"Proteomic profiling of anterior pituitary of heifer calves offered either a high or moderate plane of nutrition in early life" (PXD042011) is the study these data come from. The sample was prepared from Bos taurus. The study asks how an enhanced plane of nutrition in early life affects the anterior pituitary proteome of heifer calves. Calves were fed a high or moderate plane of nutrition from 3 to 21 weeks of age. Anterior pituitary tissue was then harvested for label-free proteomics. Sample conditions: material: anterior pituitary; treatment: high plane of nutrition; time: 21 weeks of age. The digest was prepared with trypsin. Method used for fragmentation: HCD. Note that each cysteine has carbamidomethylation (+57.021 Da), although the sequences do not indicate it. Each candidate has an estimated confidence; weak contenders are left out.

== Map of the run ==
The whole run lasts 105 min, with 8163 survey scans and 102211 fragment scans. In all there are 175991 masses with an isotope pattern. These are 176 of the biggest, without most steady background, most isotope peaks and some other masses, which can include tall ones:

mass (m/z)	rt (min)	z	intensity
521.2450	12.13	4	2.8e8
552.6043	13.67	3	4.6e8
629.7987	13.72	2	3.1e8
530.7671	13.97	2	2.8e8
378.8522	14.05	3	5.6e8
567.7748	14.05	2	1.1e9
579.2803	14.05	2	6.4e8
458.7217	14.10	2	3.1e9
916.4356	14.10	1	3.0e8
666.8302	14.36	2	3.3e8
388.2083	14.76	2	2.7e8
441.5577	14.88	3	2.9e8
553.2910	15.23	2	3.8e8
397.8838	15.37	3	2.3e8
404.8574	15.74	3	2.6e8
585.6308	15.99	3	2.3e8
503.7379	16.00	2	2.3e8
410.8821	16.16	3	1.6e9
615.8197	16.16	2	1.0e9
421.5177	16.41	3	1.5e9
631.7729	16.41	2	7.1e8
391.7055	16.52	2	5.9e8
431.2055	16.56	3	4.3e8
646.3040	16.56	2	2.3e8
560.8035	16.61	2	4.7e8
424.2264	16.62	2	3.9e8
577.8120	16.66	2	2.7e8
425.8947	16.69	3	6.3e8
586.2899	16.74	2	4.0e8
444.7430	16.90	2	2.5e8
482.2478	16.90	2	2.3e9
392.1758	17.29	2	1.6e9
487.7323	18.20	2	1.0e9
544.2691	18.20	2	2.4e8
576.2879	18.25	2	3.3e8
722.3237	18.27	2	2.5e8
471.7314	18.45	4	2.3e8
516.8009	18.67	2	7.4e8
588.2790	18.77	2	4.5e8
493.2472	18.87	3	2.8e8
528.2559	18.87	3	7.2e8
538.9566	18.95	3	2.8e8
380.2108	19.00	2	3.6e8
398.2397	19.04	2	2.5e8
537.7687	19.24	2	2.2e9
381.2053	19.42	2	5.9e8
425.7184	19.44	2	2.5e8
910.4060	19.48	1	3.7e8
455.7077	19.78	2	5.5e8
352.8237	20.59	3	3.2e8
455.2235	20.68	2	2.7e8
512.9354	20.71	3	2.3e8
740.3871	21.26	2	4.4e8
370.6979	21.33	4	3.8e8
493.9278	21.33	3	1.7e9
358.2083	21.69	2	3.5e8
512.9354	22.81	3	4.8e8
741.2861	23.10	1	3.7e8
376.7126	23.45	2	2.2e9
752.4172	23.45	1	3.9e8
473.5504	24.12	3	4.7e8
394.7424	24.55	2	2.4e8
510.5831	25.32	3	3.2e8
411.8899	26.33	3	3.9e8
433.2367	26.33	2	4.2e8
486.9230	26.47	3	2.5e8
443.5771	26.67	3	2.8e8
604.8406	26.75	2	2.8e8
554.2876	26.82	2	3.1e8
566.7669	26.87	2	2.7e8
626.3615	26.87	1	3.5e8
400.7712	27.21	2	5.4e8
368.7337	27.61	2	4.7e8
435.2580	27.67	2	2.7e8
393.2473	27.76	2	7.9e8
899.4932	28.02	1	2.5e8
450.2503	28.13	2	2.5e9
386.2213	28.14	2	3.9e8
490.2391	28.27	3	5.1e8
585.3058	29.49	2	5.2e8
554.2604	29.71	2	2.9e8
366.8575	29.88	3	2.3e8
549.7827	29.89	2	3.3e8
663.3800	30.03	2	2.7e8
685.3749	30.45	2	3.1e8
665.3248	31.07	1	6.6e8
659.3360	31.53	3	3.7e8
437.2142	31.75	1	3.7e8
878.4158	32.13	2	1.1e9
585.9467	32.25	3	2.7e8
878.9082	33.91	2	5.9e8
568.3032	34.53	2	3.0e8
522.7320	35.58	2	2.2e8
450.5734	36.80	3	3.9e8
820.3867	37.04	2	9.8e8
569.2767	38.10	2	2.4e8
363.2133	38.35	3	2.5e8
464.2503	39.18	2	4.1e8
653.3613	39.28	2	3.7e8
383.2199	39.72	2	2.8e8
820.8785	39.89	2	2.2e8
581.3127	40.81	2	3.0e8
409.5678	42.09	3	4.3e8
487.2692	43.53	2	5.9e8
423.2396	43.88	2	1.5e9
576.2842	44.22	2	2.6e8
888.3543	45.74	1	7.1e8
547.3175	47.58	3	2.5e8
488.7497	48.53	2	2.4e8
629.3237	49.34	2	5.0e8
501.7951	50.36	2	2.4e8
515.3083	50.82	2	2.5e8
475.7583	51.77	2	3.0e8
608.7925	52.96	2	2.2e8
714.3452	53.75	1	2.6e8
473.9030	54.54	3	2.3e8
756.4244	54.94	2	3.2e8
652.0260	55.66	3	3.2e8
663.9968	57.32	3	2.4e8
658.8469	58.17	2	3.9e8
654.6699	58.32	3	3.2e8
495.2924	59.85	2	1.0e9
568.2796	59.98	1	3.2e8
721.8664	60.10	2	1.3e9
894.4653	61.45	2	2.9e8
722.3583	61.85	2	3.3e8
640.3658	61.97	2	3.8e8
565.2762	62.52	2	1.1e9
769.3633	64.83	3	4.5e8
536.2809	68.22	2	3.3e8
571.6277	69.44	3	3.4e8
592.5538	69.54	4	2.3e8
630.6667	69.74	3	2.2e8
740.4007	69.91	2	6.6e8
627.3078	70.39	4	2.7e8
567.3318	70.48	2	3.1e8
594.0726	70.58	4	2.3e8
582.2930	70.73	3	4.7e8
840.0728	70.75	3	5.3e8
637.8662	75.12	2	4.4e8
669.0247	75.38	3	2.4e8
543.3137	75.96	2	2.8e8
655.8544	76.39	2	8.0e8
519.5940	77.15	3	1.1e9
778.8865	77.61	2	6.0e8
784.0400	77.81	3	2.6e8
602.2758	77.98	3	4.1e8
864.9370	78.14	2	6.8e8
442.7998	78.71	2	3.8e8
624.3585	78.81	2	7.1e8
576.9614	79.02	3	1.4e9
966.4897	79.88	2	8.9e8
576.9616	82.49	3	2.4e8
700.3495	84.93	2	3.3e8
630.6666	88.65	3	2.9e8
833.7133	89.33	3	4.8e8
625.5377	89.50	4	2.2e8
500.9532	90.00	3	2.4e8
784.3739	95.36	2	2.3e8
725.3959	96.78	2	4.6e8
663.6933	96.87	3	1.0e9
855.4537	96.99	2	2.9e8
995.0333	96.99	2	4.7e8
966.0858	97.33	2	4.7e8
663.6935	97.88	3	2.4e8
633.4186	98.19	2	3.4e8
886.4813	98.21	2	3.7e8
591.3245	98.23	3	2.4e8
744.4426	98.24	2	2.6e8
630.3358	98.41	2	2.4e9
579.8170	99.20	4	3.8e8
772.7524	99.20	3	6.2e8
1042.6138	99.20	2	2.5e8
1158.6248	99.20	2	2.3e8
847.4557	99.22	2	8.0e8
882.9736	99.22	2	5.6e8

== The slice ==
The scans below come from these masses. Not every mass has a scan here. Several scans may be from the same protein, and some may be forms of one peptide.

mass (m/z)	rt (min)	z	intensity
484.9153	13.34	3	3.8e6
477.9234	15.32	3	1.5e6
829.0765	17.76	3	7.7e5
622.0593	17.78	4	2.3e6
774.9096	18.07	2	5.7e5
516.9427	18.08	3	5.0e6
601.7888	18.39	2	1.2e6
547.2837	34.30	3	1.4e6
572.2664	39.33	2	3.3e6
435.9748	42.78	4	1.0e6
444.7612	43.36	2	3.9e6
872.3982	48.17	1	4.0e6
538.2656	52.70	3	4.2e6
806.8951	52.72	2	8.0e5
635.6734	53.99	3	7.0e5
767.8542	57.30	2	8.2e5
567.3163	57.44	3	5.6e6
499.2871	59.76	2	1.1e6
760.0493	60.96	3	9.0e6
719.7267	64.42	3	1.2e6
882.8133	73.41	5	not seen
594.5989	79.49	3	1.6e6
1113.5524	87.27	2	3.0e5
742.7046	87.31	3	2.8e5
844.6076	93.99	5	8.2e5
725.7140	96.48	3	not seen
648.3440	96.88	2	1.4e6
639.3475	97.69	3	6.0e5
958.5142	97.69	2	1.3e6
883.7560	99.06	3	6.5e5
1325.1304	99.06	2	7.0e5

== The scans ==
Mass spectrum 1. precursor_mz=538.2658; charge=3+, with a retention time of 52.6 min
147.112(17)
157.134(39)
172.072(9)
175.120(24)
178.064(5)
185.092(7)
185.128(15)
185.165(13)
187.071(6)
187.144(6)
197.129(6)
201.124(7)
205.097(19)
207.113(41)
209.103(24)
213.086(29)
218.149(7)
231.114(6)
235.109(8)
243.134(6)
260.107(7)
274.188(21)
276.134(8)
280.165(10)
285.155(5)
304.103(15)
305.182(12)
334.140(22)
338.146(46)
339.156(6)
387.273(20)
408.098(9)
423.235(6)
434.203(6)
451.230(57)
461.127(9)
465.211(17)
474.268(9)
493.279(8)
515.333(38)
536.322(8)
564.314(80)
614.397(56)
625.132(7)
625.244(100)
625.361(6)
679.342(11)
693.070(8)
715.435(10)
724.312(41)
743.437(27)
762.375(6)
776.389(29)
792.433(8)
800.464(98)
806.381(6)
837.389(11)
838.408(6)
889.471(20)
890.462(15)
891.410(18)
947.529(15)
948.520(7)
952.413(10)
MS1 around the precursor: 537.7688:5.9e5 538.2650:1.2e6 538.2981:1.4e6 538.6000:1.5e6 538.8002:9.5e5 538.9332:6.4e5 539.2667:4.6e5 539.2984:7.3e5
Best hit: AHEILPDLVCCSAK, very high
From: T-complex protein 1 subunit theta (CCT8, Q3ZCI9)
Ions assigned: 147.112 -> y1, 218.149 -> y2, 305.182 -> y3, 465.211 -> y4, 625.244 -> y5, 724.312 -> y6, 837.389 -> y7, 952.413 -> y8, 209.103 -> b2, 338.146 -> b3, 451.230 -> b4, 564.314 -> b5, 776.389 -> b7, 889.471 -> b8, 201.124 -> y2-NH3, 762.375 -> y13-H2O^2, 423.235 -> a4, 536.322 -> a5, 408.098 -> internal CCS, 493.279 -> internal HEIL

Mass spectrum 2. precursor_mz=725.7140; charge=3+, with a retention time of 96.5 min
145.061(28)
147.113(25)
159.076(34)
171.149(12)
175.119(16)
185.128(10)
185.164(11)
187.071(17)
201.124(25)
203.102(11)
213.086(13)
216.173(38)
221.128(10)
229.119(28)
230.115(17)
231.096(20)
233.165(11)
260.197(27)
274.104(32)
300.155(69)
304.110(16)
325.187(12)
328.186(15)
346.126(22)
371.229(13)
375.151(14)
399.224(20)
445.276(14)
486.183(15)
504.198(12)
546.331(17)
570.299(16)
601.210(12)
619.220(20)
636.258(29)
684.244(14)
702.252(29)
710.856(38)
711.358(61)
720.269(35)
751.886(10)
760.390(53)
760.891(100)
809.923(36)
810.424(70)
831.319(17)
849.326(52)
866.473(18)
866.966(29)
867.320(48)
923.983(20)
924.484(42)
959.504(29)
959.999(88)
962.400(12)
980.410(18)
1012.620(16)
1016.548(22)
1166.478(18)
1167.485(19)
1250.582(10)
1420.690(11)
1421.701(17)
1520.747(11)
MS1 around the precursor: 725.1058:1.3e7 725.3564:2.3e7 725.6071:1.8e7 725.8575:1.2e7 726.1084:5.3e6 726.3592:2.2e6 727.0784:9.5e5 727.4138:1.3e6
Best hit: unassigned

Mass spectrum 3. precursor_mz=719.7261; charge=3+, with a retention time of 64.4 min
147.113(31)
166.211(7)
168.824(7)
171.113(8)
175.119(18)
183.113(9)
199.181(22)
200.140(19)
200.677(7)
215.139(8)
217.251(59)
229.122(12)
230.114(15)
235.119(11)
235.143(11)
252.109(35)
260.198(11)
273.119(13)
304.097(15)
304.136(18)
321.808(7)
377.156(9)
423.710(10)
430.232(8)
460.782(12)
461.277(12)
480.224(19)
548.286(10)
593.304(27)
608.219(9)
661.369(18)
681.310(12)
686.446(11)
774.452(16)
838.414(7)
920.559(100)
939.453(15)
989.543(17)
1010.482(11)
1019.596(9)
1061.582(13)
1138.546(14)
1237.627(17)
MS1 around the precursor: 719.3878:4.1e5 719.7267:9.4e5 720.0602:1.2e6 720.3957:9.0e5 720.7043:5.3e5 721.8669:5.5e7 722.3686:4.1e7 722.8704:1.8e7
Best hit: HNIDISTTQQVPHIEALLK, very high
From: Structural maintenance of chromosomes flexible hinge domain-containing protein 1 (SMCHD1, A0AAA9RTW0)
Ions assigned: 147.113 -> y1, 260.198 -> y2, 686.446 -> y6, 920.559 -> y8, 460.782 -> y8^2, 252.109 -> b2, 480.224 -> b4, 593.304 -> b5, 1010.482 -> b9, 1138.546 -> b10, 1237.627 -> b11, 230.114 -> internal TQ, 235.119 -> internal PH, 548.286 -> internal PHIEA, 661.369 -> internal PHIEAL

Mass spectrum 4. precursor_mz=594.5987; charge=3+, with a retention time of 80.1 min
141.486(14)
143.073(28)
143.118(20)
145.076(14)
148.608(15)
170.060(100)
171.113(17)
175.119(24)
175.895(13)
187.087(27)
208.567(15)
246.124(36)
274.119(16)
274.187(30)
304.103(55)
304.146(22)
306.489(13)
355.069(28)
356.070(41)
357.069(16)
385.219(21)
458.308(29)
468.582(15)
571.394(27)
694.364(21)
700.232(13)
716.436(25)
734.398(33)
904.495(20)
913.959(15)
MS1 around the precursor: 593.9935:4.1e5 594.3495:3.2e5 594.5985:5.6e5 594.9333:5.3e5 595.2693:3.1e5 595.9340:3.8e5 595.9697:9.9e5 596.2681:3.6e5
Best hit: unassigned

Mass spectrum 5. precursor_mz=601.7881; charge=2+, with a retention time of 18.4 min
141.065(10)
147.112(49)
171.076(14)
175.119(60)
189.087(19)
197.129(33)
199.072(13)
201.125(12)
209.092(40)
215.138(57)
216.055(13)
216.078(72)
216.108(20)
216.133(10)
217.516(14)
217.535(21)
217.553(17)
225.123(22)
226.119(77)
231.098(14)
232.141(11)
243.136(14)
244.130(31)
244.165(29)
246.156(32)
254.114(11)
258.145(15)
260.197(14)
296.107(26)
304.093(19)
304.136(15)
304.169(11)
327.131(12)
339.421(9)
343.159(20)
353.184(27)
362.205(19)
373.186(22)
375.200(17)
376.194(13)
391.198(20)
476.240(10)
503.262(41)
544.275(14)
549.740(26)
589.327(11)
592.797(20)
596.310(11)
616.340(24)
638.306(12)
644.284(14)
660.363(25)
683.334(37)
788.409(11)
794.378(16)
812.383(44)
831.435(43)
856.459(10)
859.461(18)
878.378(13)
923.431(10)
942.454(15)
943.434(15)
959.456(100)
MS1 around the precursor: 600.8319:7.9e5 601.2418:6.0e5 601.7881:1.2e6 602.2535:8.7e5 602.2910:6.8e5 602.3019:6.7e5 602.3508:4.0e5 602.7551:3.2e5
Best hit: DKFESSFSQK, very high
From: Ubiquitin-like modifier-activating enzyme 6 (UBA6, A4FV03)
Ions assigned: 147.112 -> y1, 362.205 -> y3, 596.310 -> y5, 683.334 -> y6, 812.383 -> y7, 959.456 -> y8, 544.275 -> y9^2, 244.130 -> b2, 391.198 -> b3, 304.136 -> b5^2, 258.145 -> y2-NH3, 794.378 -> y7-H2O, 226.119 -> b2-H2O, 373.186 -> b3-H2O, 216.133 -> a2

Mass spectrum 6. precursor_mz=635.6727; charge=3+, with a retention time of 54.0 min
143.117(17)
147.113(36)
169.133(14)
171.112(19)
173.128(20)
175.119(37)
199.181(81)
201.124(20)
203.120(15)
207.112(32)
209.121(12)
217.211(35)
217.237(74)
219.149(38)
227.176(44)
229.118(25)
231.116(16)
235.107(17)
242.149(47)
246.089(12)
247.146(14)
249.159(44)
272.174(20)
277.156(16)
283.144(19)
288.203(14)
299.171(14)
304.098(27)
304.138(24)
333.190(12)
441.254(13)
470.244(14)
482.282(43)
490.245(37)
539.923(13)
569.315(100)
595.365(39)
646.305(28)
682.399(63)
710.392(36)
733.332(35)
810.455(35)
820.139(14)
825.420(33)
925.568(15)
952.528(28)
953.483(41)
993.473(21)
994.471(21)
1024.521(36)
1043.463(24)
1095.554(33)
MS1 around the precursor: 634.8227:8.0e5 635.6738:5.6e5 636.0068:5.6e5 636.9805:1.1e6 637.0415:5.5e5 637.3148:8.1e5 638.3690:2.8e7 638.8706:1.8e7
Best hit: RQNAVLQAAQDDLGHLR, very high
From: Rab GTPase-binding effector protein 1 (RABEP1, F1MQH8)
Ions assigned: 175.119 -> y1, 288.203 -> y2, 482.282 -> y4, 595.365 -> y5, 710.392 -> y6, 825.420 -> y7, 953.483 -> y8, 1024.521 -> y9, 1095.554 -> y10, 470.244 -> b4, 569.315 -> b5, 682.399 -> b6, 810.455 -> b7, 441.254 -> b8^2, 952.528 -> b9, 333.190 -> b6-NH3^2

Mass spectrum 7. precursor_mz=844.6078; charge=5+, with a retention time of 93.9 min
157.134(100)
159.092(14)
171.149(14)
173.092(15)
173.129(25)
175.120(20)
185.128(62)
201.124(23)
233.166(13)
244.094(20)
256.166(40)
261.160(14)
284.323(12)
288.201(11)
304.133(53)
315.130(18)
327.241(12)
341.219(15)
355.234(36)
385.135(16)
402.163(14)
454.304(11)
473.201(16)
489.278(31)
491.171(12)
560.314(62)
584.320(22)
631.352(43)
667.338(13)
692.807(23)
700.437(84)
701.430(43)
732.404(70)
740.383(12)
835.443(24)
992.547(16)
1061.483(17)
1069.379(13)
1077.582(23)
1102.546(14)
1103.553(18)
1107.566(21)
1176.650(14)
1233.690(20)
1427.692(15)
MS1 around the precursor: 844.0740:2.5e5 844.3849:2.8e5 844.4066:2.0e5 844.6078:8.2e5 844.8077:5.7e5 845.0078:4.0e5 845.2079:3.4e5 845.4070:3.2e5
Best hit: AIASNEATTSDLQMAVLSFEKDDDHNGHIDFITAASNLR as its M+1 isotope, high
From: Ubiquitin-like modifier-activating enzyme 6 (UBA6, A4FV03)
Ions assigned: 175.120 -> y1, 288.201 -> y2, 489.278 -> y4, 560.314 -> y5, 631.352 -> y6, 732.404 -> y7, 992.547 -> y9, 1107.566 -> y10, 185.128 -> b2, 256.166 -> b3, 1061.483 -> b11, 157.134 -> a2, 173.092 -> internal AT, 173.129 -> internal LS-CO, 201.124 -> internal LS, 233.166 -> internal FI-CO, 244.094 -> internal NE, 261.160 -> internal FI, 315.130 -> internal NEA, 402.163 -> internal ASNE

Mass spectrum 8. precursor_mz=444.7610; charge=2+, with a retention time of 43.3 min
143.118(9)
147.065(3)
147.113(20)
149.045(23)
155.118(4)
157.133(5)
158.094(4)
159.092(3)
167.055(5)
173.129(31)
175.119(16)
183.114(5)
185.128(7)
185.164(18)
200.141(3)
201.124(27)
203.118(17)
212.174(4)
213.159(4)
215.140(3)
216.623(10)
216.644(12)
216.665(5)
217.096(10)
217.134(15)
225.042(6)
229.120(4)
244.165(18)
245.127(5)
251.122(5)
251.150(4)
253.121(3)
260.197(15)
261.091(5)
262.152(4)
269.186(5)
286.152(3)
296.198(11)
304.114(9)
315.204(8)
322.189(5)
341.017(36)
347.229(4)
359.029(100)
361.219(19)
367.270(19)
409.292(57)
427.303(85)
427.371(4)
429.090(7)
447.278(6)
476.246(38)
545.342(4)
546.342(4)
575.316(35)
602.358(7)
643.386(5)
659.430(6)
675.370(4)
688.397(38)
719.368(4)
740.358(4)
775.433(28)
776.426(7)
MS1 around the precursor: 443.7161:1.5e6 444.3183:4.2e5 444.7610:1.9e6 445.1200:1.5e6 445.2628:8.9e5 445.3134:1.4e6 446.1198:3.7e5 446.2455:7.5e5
Best hit: LSLVDVSR, very high
From: SPRY domain-containing protein 4 (SPRYD4, A0AAA9TJJ2)
Ions assigned: 175.119 -> y1, 262.152 -> y2, 361.219 -> y3, 476.246 -> y4, 575.316 -> y5, 688.397 -> y6, 775.433 -> y7, 201.124 -> b2, 158.094 -> y1-NH3, 245.127 -> y2-NH3, 183.114 -> b2-H2O, 296.198 -> b3-H2O, 173.129 -> a2

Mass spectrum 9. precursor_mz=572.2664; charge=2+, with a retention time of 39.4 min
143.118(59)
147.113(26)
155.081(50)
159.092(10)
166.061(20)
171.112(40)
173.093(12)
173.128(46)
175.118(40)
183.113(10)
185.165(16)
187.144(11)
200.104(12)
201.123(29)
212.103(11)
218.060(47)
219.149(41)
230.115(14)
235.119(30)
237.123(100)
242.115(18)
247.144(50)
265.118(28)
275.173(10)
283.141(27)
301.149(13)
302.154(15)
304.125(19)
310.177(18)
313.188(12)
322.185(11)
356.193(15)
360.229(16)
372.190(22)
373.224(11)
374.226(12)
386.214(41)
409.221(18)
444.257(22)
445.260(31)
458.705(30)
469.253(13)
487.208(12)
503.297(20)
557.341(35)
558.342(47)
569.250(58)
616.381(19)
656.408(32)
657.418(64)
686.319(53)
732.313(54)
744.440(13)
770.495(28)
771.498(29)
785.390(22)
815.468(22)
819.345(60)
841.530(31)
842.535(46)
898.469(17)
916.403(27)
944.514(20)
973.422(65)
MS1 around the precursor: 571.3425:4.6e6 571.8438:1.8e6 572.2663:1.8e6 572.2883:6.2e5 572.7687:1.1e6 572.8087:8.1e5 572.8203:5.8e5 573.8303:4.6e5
Best hit: GLGPSYCSFR, very high
From: Follitropin subunit beta (FSHB, P04837)
Ions assigned: 175.118 -> y1, 322.185 -> y2, 409.221 -> y3, 569.250 -> y4, 732.313 -> y5, 819.345 -> y6, 916.403 -> y7, 458.705 -> y7^2, 973.422 -> y8, 487.208 -> y8^2, 171.112 -> b2, 143.118 -> a2, 242.115 -> internal GPS
Likely interfering peptide: ATQALVLAPTR [z=2] - 173.093 -> b2, 301.149 -> b3, 372.190 -> b4, 444.257 -> y4, 557.341 -> y5, 656.408 -> y6

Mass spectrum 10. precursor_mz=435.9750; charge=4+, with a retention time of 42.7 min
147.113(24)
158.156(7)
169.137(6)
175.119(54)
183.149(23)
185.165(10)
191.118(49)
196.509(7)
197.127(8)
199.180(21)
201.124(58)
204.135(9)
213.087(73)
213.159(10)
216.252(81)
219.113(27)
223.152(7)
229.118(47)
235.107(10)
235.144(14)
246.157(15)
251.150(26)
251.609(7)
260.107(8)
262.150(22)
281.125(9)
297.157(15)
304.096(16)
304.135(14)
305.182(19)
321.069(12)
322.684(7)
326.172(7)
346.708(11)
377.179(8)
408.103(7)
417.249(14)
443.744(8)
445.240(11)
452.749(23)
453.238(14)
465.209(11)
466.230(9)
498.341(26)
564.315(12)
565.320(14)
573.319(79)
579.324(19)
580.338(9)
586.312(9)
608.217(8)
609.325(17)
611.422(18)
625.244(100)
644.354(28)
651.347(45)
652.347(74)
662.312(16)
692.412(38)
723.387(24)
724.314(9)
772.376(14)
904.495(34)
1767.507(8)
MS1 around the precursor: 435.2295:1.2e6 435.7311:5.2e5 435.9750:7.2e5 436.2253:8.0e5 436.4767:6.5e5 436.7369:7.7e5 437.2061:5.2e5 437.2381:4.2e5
Relative to scan 1, the neutral mass is about 128.10 Da heavier. Recurring here: scan 1's y1, y3, y4, y5 and y6. Shifted by that mass: that scan's b4 to 579.324 (b5 here), b5 to 692.412 (b6 here), b7 to 904.495 (b8 here).
Best hit: KAHEILPDLVCCSAK, very high
From: T-complex protein 1 subunit theta (CCT8, Q3ZCI9)
Ions assigned: 147.113 -> y1, 305.182 -> y3, 465.209 -> y4, 625.244 -> y5, 724.314 -> y6, 579.324 -> b5, 692.412 -> b6, 346.708 -> b6^2, 904.495 -> b8, 452.749 -> b8^2, 201.124 -> y2-NH3, 608.217 -> y5-NH3, 443.744 -> b8-H2O^2, 326.172 -> internal LPD, 408.103 -> internal CCS

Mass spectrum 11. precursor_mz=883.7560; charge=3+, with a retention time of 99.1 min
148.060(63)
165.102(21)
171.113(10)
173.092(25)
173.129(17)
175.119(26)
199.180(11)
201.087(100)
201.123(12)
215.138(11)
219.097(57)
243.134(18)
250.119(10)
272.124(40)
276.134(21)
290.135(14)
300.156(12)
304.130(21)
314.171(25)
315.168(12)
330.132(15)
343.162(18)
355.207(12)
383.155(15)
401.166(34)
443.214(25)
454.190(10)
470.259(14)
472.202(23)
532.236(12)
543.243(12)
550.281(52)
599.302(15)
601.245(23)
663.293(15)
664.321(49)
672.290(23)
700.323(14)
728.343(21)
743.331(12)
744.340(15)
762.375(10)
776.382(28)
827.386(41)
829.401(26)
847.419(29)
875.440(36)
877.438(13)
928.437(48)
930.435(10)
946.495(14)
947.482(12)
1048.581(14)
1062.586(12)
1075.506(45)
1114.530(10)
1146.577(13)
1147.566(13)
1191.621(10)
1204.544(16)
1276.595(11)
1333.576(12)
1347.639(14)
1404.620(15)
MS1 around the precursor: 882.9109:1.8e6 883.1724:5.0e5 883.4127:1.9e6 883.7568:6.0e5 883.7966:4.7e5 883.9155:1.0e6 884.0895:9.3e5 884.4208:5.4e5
Best hit: YSIGEPTVPSTIAEEFTYNPFMR, high
From: Hydroxyacylglutathione hydrolase, mitochondrial (HAGH, Q3B7M2)
Ions assigned: 175.119 -> y1, 550.281 -> y4, 664.321 -> y5, 827.386 -> y6, 928.437 -> y7, 1075.506 -> y8, 1204.544 -> y9, 1333.576 -> y10, 1404.620 -> y11, 847.419 -> b8, 532.236 -> b5-H2O, 829.401 -> b8-H2O, 1114.530 -> b11-H2O, 300.156 -> internal IGE, 314.171 -> internal IAE, 330.132 -> internal AEE, 443.214 -> internal IAEE, 470.259 -> internal PSTIA, 599.302 -> internal PSTIAE

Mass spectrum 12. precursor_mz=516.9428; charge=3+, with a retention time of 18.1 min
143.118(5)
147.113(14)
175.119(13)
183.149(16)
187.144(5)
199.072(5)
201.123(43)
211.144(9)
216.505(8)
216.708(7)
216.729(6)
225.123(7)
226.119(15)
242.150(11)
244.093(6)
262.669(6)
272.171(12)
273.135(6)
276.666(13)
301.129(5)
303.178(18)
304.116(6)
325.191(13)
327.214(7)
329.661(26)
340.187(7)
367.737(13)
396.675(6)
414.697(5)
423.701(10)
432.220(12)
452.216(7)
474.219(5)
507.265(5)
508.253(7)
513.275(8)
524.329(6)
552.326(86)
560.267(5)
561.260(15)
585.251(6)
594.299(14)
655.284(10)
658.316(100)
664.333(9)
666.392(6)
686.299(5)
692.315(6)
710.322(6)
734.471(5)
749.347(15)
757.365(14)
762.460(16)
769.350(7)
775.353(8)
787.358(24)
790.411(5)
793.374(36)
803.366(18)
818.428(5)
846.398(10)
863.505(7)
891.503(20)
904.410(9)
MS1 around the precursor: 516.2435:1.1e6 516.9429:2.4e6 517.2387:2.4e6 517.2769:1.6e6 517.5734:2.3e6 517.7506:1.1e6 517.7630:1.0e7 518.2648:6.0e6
Best hit: VARPQPLEPEEQR, very high
From: DDRGK domain-containing protein 1 (DDRGK1, Q1LZB0)
Ions assigned: 175.119 -> y1, 303.178 -> y2, 432.220 -> y3, 561.260 -> y4, 658.316 -> y5, 329.661 -> y5^2, 787.358 -> y6, 327.214 -> b3, 552.326 -> b5, 276.666 -> b5^2, 325.191 -> b6^2, 762.460 -> b7, 891.503 -> b8, 769.350 -> y6-H2O, 143.118 -> a2, 524.329 -> a5, 734.471 -> a7, 863.505 -> a8, 183.149 -> internal PL-CO, 211.144 -> internal PL, 226.119 -> internal PQ, 340.187 -> internal PLE
Likely interfering peptide: HYEPGAHYSGFAGR [z=3] - 301.129 -> b2, 507.265 -> y5, 594.299 -> y6, 655.284 -> b6, 757.365 -> y7

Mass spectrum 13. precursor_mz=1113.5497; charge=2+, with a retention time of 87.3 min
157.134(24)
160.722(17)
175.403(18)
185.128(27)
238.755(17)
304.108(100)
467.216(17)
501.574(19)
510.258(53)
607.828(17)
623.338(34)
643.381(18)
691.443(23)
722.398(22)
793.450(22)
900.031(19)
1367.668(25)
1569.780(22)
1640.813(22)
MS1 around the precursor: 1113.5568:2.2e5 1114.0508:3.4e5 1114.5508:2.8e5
Best hit: AIASNEATTSDLQMAVLSFEK, high
From: Ubiquitin-like modifier-activating enzyme 6 (UBA6, A4FV03)
Ions assigned: 510.258 -> y4, 623.338 -> y5, 722.398 -> y6, 793.450 -> y7, 1367.668 -> y12, 1569.780 -> y14, 1640.813 -> y15, 185.128 -> b2, 157.134 -> a2

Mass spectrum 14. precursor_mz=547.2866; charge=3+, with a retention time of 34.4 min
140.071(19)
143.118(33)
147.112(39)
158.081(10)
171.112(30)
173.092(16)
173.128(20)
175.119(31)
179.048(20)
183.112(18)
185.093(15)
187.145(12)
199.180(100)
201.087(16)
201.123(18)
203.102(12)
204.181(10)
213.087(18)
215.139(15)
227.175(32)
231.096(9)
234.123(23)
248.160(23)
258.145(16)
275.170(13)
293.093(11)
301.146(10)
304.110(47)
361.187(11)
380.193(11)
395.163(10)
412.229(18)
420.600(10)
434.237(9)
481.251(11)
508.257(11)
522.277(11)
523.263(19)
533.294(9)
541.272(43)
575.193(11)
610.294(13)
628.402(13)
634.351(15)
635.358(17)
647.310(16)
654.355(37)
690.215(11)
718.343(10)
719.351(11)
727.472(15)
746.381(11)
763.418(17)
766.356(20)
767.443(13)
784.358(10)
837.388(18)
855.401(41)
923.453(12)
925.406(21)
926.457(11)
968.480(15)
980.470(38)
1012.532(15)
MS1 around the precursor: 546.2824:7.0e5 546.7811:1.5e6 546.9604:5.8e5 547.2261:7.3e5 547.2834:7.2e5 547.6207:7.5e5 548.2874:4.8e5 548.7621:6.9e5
Best hit: ETFLHSSALIEHQK, very high
From: Paternally-expressed gene 3 protein (PEG3, Q6H236)
Ions assigned: 147.112 -> y1, 275.170 -> y2, 412.229 -> y3, 541.272 -> y4, 654.355 -> y5, 767.443 -> y6, 1012.532 -> y9, 231.096 -> b2, 258.145 -> y2-NH3, 523.263 -> y4-H2O, 213.087 -> b2-H2O, 610.294 -> b5-H2O, 784.358 -> b7-H2O, 855.401 -> b8-H2O, 968.480 -> b9-H2O, 203.102 -> a2, 380.193 -> internal IEH, 395.163 -> internal EHQ

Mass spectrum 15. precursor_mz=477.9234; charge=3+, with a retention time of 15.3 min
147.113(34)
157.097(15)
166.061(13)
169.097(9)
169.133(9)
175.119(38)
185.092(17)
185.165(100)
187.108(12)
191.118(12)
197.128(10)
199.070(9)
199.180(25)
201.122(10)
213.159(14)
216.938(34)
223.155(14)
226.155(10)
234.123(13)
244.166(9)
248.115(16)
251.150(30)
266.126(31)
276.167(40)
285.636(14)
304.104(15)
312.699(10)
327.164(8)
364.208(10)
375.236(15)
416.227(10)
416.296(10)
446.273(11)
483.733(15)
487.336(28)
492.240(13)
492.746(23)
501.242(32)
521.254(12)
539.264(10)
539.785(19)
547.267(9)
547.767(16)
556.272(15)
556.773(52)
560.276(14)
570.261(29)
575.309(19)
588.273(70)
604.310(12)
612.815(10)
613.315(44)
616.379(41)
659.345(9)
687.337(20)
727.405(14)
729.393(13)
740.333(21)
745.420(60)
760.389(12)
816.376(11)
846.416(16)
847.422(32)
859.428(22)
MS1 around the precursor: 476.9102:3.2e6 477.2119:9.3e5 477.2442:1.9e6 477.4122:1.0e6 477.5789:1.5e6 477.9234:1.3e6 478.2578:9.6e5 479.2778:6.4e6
Best hit: RESQSVEEALRK, very high
From: GMP synthase [glutamine-hydrolyzing] (GMPS, A0A3Q1LUN6)
Ions assigned: 147.113 -> y1, 416.296 -> y3, 487.336 -> y4, 616.379 -> y5, 745.420 -> y6, 501.242 -> b4, 588.273 -> b5, 687.337 -> b6, 816.376 -> b7, 727.405 -> y6-H2O, 364.208 -> y6-H2O^2, 570.261 -> b5-H2O, 285.636 -> b5-H2O^2, 556.272 -> b10-H2O^2, 556.773 -> b10-NH3^2, 560.276 -> a5, 659.345 -> a6

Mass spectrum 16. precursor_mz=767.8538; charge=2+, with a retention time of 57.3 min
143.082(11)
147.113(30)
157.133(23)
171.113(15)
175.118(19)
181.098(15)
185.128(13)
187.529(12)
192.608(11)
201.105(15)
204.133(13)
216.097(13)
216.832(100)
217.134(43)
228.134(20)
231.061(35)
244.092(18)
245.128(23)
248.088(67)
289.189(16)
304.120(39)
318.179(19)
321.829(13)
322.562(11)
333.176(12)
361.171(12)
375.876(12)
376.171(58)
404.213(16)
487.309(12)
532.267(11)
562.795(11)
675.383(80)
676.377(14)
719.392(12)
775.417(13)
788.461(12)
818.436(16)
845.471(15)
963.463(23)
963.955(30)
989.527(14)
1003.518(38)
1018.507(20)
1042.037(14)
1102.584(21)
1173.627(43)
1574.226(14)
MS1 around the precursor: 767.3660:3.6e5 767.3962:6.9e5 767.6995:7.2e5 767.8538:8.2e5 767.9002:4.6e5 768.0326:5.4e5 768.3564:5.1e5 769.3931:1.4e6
Best hit: GSNEEDDIPLFNGK, high
From: Structural maintenance of chromosomes flexible hinge domain-containing protein 1 (SMCHD1, A0AAA9RTW0)
Ions assigned: 147.113 -> y1, 204.133 -> y2, 318.179 -> y3, 675.383 -> y6, 788.461 -> y7, 1018.507 -> y9

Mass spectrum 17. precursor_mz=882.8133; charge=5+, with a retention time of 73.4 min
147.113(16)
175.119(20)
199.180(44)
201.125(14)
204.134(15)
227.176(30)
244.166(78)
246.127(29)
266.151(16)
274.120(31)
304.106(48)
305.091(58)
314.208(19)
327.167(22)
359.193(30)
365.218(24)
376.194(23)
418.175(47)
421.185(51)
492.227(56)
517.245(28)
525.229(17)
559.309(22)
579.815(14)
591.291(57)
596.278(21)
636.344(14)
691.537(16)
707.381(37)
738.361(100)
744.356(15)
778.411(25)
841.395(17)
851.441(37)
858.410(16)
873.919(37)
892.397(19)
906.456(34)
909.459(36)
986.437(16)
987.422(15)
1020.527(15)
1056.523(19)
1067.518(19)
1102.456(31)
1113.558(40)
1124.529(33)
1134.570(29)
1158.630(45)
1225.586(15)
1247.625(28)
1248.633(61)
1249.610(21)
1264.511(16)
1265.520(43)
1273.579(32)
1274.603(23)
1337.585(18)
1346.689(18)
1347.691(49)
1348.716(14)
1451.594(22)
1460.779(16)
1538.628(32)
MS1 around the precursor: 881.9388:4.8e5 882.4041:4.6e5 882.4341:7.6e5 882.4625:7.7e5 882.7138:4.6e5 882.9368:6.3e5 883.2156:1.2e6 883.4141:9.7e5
Best hit: CLSTPCHTSGHICYFVTKPNSPEPPAVFTGDTLFVAGCGK, high
From: Hydroxyacylglutathione hydrolase, mitochondrial (HAGH, Q3B7M2)
Ions assigned: 147.113 -> y1, 204.134 -> y2, 421.185 -> y4, 492.227 -> y5, 591.291 -> y6, 738.361 -> y7, 851.441 -> y8, 1067.518 -> y10, 1124.529 -> y11, 1225.586 -> y12, 274.120 -> b2, 1337.585 -> b23^2, 246.127 -> a2, 266.151 -> internal PPA, 365.218 -> internal PPAV, 525.229 -> internal PNSPE
Likely interfering peptide: LISWYDNEFGYSNR [z=2] - 175.119 -> y1, 227.176 -> b2, 314.208 -> b3, 376.194 -> y3, 596.278 -> y5, 986.437 -> y8

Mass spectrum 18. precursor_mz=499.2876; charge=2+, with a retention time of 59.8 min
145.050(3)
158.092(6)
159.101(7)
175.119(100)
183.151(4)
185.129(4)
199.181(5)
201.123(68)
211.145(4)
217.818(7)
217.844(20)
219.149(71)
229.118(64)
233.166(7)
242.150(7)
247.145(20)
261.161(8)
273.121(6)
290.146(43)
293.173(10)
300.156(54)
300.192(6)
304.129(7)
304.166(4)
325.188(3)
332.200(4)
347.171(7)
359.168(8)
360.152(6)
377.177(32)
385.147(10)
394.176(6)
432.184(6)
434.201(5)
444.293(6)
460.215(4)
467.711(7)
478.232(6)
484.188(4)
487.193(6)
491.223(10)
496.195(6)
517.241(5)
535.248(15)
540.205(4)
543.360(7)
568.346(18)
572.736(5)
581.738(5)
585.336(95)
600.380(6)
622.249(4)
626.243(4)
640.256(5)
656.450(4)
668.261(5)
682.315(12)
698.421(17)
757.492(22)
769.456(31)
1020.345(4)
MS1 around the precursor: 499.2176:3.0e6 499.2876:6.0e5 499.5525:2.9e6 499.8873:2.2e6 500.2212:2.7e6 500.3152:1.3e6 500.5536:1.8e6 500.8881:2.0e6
Best hit: DLALPLAER, very high
From: Paternally-expressed gene 3 protein (PEG3, Q6H236)
Ions assigned: 175.119 -> y1, 304.166 -> y2, 585.336 -> y5, 293.173 -> y5^2, 698.421 -> y6, 769.456 -> y7, 229.118 -> b2, 300.156 -> b3, 158.092 -> y1-NH3, 201.123 -> a2, 183.151 -> internal LP-CO, 185.129 -> internal LA, 211.145 -> internal LP

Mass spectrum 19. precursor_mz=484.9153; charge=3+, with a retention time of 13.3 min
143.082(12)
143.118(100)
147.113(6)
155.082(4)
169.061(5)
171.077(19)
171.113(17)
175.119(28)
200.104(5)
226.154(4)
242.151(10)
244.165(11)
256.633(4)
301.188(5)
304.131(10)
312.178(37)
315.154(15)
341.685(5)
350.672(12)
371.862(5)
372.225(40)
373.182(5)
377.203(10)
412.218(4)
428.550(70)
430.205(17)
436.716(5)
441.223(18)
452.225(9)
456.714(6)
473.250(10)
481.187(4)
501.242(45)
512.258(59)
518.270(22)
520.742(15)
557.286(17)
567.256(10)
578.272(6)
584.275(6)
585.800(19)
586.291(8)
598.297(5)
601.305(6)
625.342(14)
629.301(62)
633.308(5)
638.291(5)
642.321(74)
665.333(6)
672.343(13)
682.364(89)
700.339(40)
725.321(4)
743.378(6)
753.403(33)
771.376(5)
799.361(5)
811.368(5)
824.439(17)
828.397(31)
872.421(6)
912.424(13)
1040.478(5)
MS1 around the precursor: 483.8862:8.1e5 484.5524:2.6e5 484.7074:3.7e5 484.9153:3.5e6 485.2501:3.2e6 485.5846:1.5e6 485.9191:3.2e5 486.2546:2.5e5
Best hit: RSEGAQAAGLAEHR, very high
From: Paternally-expressed gene 3 protein (PEG3, Q6H236)
Ions assigned: 175.119 -> y1, 312.178 -> y2, 441.223 -> y3, 512.258 -> y4, 256.633 -> y4^2, 625.342 -> y5, 682.364 -> y6, 341.685 -> y6^2, 753.403 -> y7, 377.203 -> y7^2, 824.439 -> y8, 373.182 -> b3, 430.205 -> b4, 501.242 -> b5, 629.301 -> b6, 315.154 -> b6^2, 700.339 -> b7, 350.672 -> b7^2, 771.376 -> b8, 828.397 -> b9, 665.333 -> y6-NH3, 811.368 -> b9-NH3, 473.250 -> a5, 601.305 -> a6, 672.343 -> a7, 743.378 -> a8, 143.082 -> internal AA, 143.118 -> internal GL-CO, 171.113 -> internal GL, 200.104 -> internal AQ, 242.151 -> internal AGL

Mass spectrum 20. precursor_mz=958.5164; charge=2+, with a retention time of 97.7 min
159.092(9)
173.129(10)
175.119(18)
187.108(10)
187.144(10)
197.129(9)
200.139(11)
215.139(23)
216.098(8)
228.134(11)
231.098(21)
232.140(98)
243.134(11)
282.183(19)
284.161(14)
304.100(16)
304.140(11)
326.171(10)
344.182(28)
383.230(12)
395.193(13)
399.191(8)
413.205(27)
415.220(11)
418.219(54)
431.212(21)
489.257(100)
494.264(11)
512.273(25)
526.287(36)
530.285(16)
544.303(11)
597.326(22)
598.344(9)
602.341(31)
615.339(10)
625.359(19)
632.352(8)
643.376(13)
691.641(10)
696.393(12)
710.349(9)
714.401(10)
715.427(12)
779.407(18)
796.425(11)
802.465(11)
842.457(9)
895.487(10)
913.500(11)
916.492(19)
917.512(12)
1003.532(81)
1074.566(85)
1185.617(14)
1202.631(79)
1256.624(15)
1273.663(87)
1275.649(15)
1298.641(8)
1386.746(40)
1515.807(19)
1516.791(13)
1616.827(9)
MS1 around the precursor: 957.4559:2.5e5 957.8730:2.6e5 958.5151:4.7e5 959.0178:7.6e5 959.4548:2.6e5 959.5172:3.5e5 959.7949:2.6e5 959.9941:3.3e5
Best hit: VSITELAQASNSLIAWGR, very high
From: DDRGK domain-containing protein 1 (DDRGK1, Q1LZB0)
Ions assigned: 175.119 -> y1, 232.140 -> y2, 418.219 -> y3, 489.257 -> y4, 602.341 -> y5, 715.427 -> y6, 802.465 -> y7, 916.492 -> y8, 1003.532 -> y9, 1074.566 -> y10, 1202.631 -> y11, 1273.663 -> y12, 1386.746 -> y13, 1515.807 -> y14, 1616.827 -> y15, 187.108 -> b2, 530.285 -> b5, 643.376 -> b6, 714.401 -> b7, 842.457 -> b8, 913.500 -> b9, 1185.617 -> y11-NH3, 1256.624 -> y12-NH3, 282.183 -> b3-H2O, 383.230 -> b4-H2O, 512.273 -> b5-H2O, 625.359 -> b6-H2O, 696.393 -> b7-H2O, 895.487 -> b9-H2O, 187.144 -> internal IT-CO, 197.129 -> internal IT-H2O, 215.139 -> internal IT, 231.098 -> internal TE, 243.134 -> internal EL, 326.171 -> internal ITE-H2O, 344.182 -> internal ITE, 415.220 -> internal TELA, 431.212 -> internal SITE, 159.092 -> imm(W)

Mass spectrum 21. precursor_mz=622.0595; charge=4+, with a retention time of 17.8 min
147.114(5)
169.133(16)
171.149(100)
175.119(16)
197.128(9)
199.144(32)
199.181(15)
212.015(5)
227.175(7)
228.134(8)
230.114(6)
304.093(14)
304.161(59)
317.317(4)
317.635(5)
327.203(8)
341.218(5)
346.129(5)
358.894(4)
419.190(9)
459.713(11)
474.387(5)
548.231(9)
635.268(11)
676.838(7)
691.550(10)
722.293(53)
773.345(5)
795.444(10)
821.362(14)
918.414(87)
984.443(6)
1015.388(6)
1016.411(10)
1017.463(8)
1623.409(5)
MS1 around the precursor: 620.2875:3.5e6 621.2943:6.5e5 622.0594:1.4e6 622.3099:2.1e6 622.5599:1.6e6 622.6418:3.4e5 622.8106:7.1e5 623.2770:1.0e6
Best hit: VVQTDETARKPDQVPVSSEDER, high
From: Ubiquitin-like modifier-activating enzyme 6 (UBA6, A4FV03)
Ions assigned: 175.119 -> y1, 304.161 -> y2, 419.190 -> y3, 548.231 -> y4, 635.268 -> y5, 722.293 -> y6, 821.362 -> y7, 918.414 -> y8, 459.713 -> y8^2, 199.144 -> b2, 327.203 -> b3, 171.149 -> a2, 169.133 -> internal VP-CO, 197.128 -> internal VP, 228.134 -> internal VQ, 230.114 -> internal QT

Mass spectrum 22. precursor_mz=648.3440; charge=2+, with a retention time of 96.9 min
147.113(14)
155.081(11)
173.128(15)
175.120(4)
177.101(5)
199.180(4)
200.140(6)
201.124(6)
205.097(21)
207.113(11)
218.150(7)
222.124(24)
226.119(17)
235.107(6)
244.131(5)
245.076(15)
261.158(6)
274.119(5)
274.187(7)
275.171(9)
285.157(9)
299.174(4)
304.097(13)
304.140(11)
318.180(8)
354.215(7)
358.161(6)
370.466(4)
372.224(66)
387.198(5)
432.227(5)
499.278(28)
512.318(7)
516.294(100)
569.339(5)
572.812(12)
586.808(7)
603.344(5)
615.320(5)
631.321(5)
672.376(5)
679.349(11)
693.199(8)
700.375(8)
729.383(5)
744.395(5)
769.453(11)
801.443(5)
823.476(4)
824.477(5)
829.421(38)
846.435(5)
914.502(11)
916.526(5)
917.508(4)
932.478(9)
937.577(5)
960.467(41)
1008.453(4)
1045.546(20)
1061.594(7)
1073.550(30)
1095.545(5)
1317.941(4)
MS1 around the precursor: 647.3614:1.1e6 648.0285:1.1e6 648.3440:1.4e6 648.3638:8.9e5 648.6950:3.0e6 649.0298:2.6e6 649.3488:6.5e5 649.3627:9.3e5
Best hit: FSFGLLDPPFR, very high
From: Structural maintenance of chromosomes flexible hinge domain-containing protein 1 (SMCHD1, A0AAA9RTW0)
Ions assigned: 175.120 -> y1, 516.294 -> y4, 631.321 -> y5, 744.395 -> y6, 914.502 -> y8, 1061.594 -> y9, 235.107 -> b2, 207.113 -> a2

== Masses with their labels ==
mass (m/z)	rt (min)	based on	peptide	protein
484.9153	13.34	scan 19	RSEGAQAAGLAEHR	PEG3
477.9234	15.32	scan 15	RESQSVEEALRK	GMPS
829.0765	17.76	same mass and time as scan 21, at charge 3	VVQTDETARKPDQVPVSSEDER	UBA6
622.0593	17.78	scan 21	VVQTDETARKPDQVPVSSEDER	UBA6
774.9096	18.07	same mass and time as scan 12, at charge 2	VARPQPLEPEEQR	DDRGK1
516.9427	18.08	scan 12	VARPQPLEPEEQR	DDRGK1
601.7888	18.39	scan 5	DKFESSFSQK	UBA6
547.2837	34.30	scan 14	ETFLHSSALIEHQK	PEG3
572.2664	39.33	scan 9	GLGPSYCSFR	FSHB
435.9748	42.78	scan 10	KAHEILPDLVCCSAK	CCT8
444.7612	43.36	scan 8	LSLVDVSR	SPRYD4
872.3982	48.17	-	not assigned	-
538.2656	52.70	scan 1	AHEILPDLVCCSAK	CCT8
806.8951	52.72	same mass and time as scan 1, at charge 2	AHEILPDLVCCSAK	CCT8
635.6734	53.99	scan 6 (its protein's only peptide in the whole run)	RQNAVLQAAQDDLGHLR	RABEP1 (rests on one peptide)
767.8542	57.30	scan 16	GSNEEDDIPLFNGK	SMCHD1
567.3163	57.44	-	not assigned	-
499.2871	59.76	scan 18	DLALPLAER	PEG3
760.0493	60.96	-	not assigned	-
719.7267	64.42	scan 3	HNIDISTTQQVPHIEALLK	SMCHD1
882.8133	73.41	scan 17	CLSTPCHTSGHICYFVTKPNSPEPPAVFTGDTLFVAGCGK	HAGH
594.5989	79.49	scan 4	not assigned	-
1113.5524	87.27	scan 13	AIASNEATTSDLQMAVLSFEK	UBA6
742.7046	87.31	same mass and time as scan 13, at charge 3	AIASNEATTSDLQMAVLSFEK	UBA6
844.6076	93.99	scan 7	AIASNEATTSDLQMAVLSFEKDDDHNGHIDFITAASNLR as its M+1 isotope	UBA6
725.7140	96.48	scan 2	not assigned	-
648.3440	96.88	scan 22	FSFGLLDPPFR	SMCHD1
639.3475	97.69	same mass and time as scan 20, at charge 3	VSITELAQASNSLIAWGR	DDRGK1
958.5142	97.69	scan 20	VSITELAQASNSLIAWGR	DDRGK1
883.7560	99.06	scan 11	YSIGEPTVPSTIAEEFTYNPFMR	HAGH
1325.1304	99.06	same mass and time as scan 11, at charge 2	YSIGEPTVPSTIAEEFTYNPFMR	HAGH

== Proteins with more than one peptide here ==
- Scans 1 and 10: 2 peptides of T-complex protein 1 subunit theta (CCT8, Q3ZCI9). These scans cover residues 138-152 of its 548 residues.
- Scans 3, 16 and 22: 3 peptides of Structural maintenance of chromosomes flexible hinge domain-containing protein 1 (SMCHD1, A0AAA9RTW0). These scans cover residues 823-833, 1540-1553 and 1671-1689 of its 2007 residues.
- Scans 5, 7, 13 and 21: 4 peptides of Ubiquitin-like modifier-activating enzyme 6 (UBA6, A4FV03). These scans cover residues 643-652, 801-822 and 831-869 of its 1057 residues.
- Scans 11 and 17: 2 peptides of Hydroxyacylglutathione hydrolase, mitochondrial (HAGH, Q3B7M2). These scans cover residues 152-191 and 252-274 of its 308 residues.
- Scans 12 and 20: 2 peptides of DDRGK domain-containing protein 1 (DDRGK1, Q1LZB0). These scans cover residues 48-60 and 288-305 of its 313 residues.
- Scans 14, 18 and 19: 3 peptides of Paternally-expressed gene 3 protein (PEG3, Q6H236). These scans cover residues 192-200, 503-516 and 562-575 of its 2387 residues.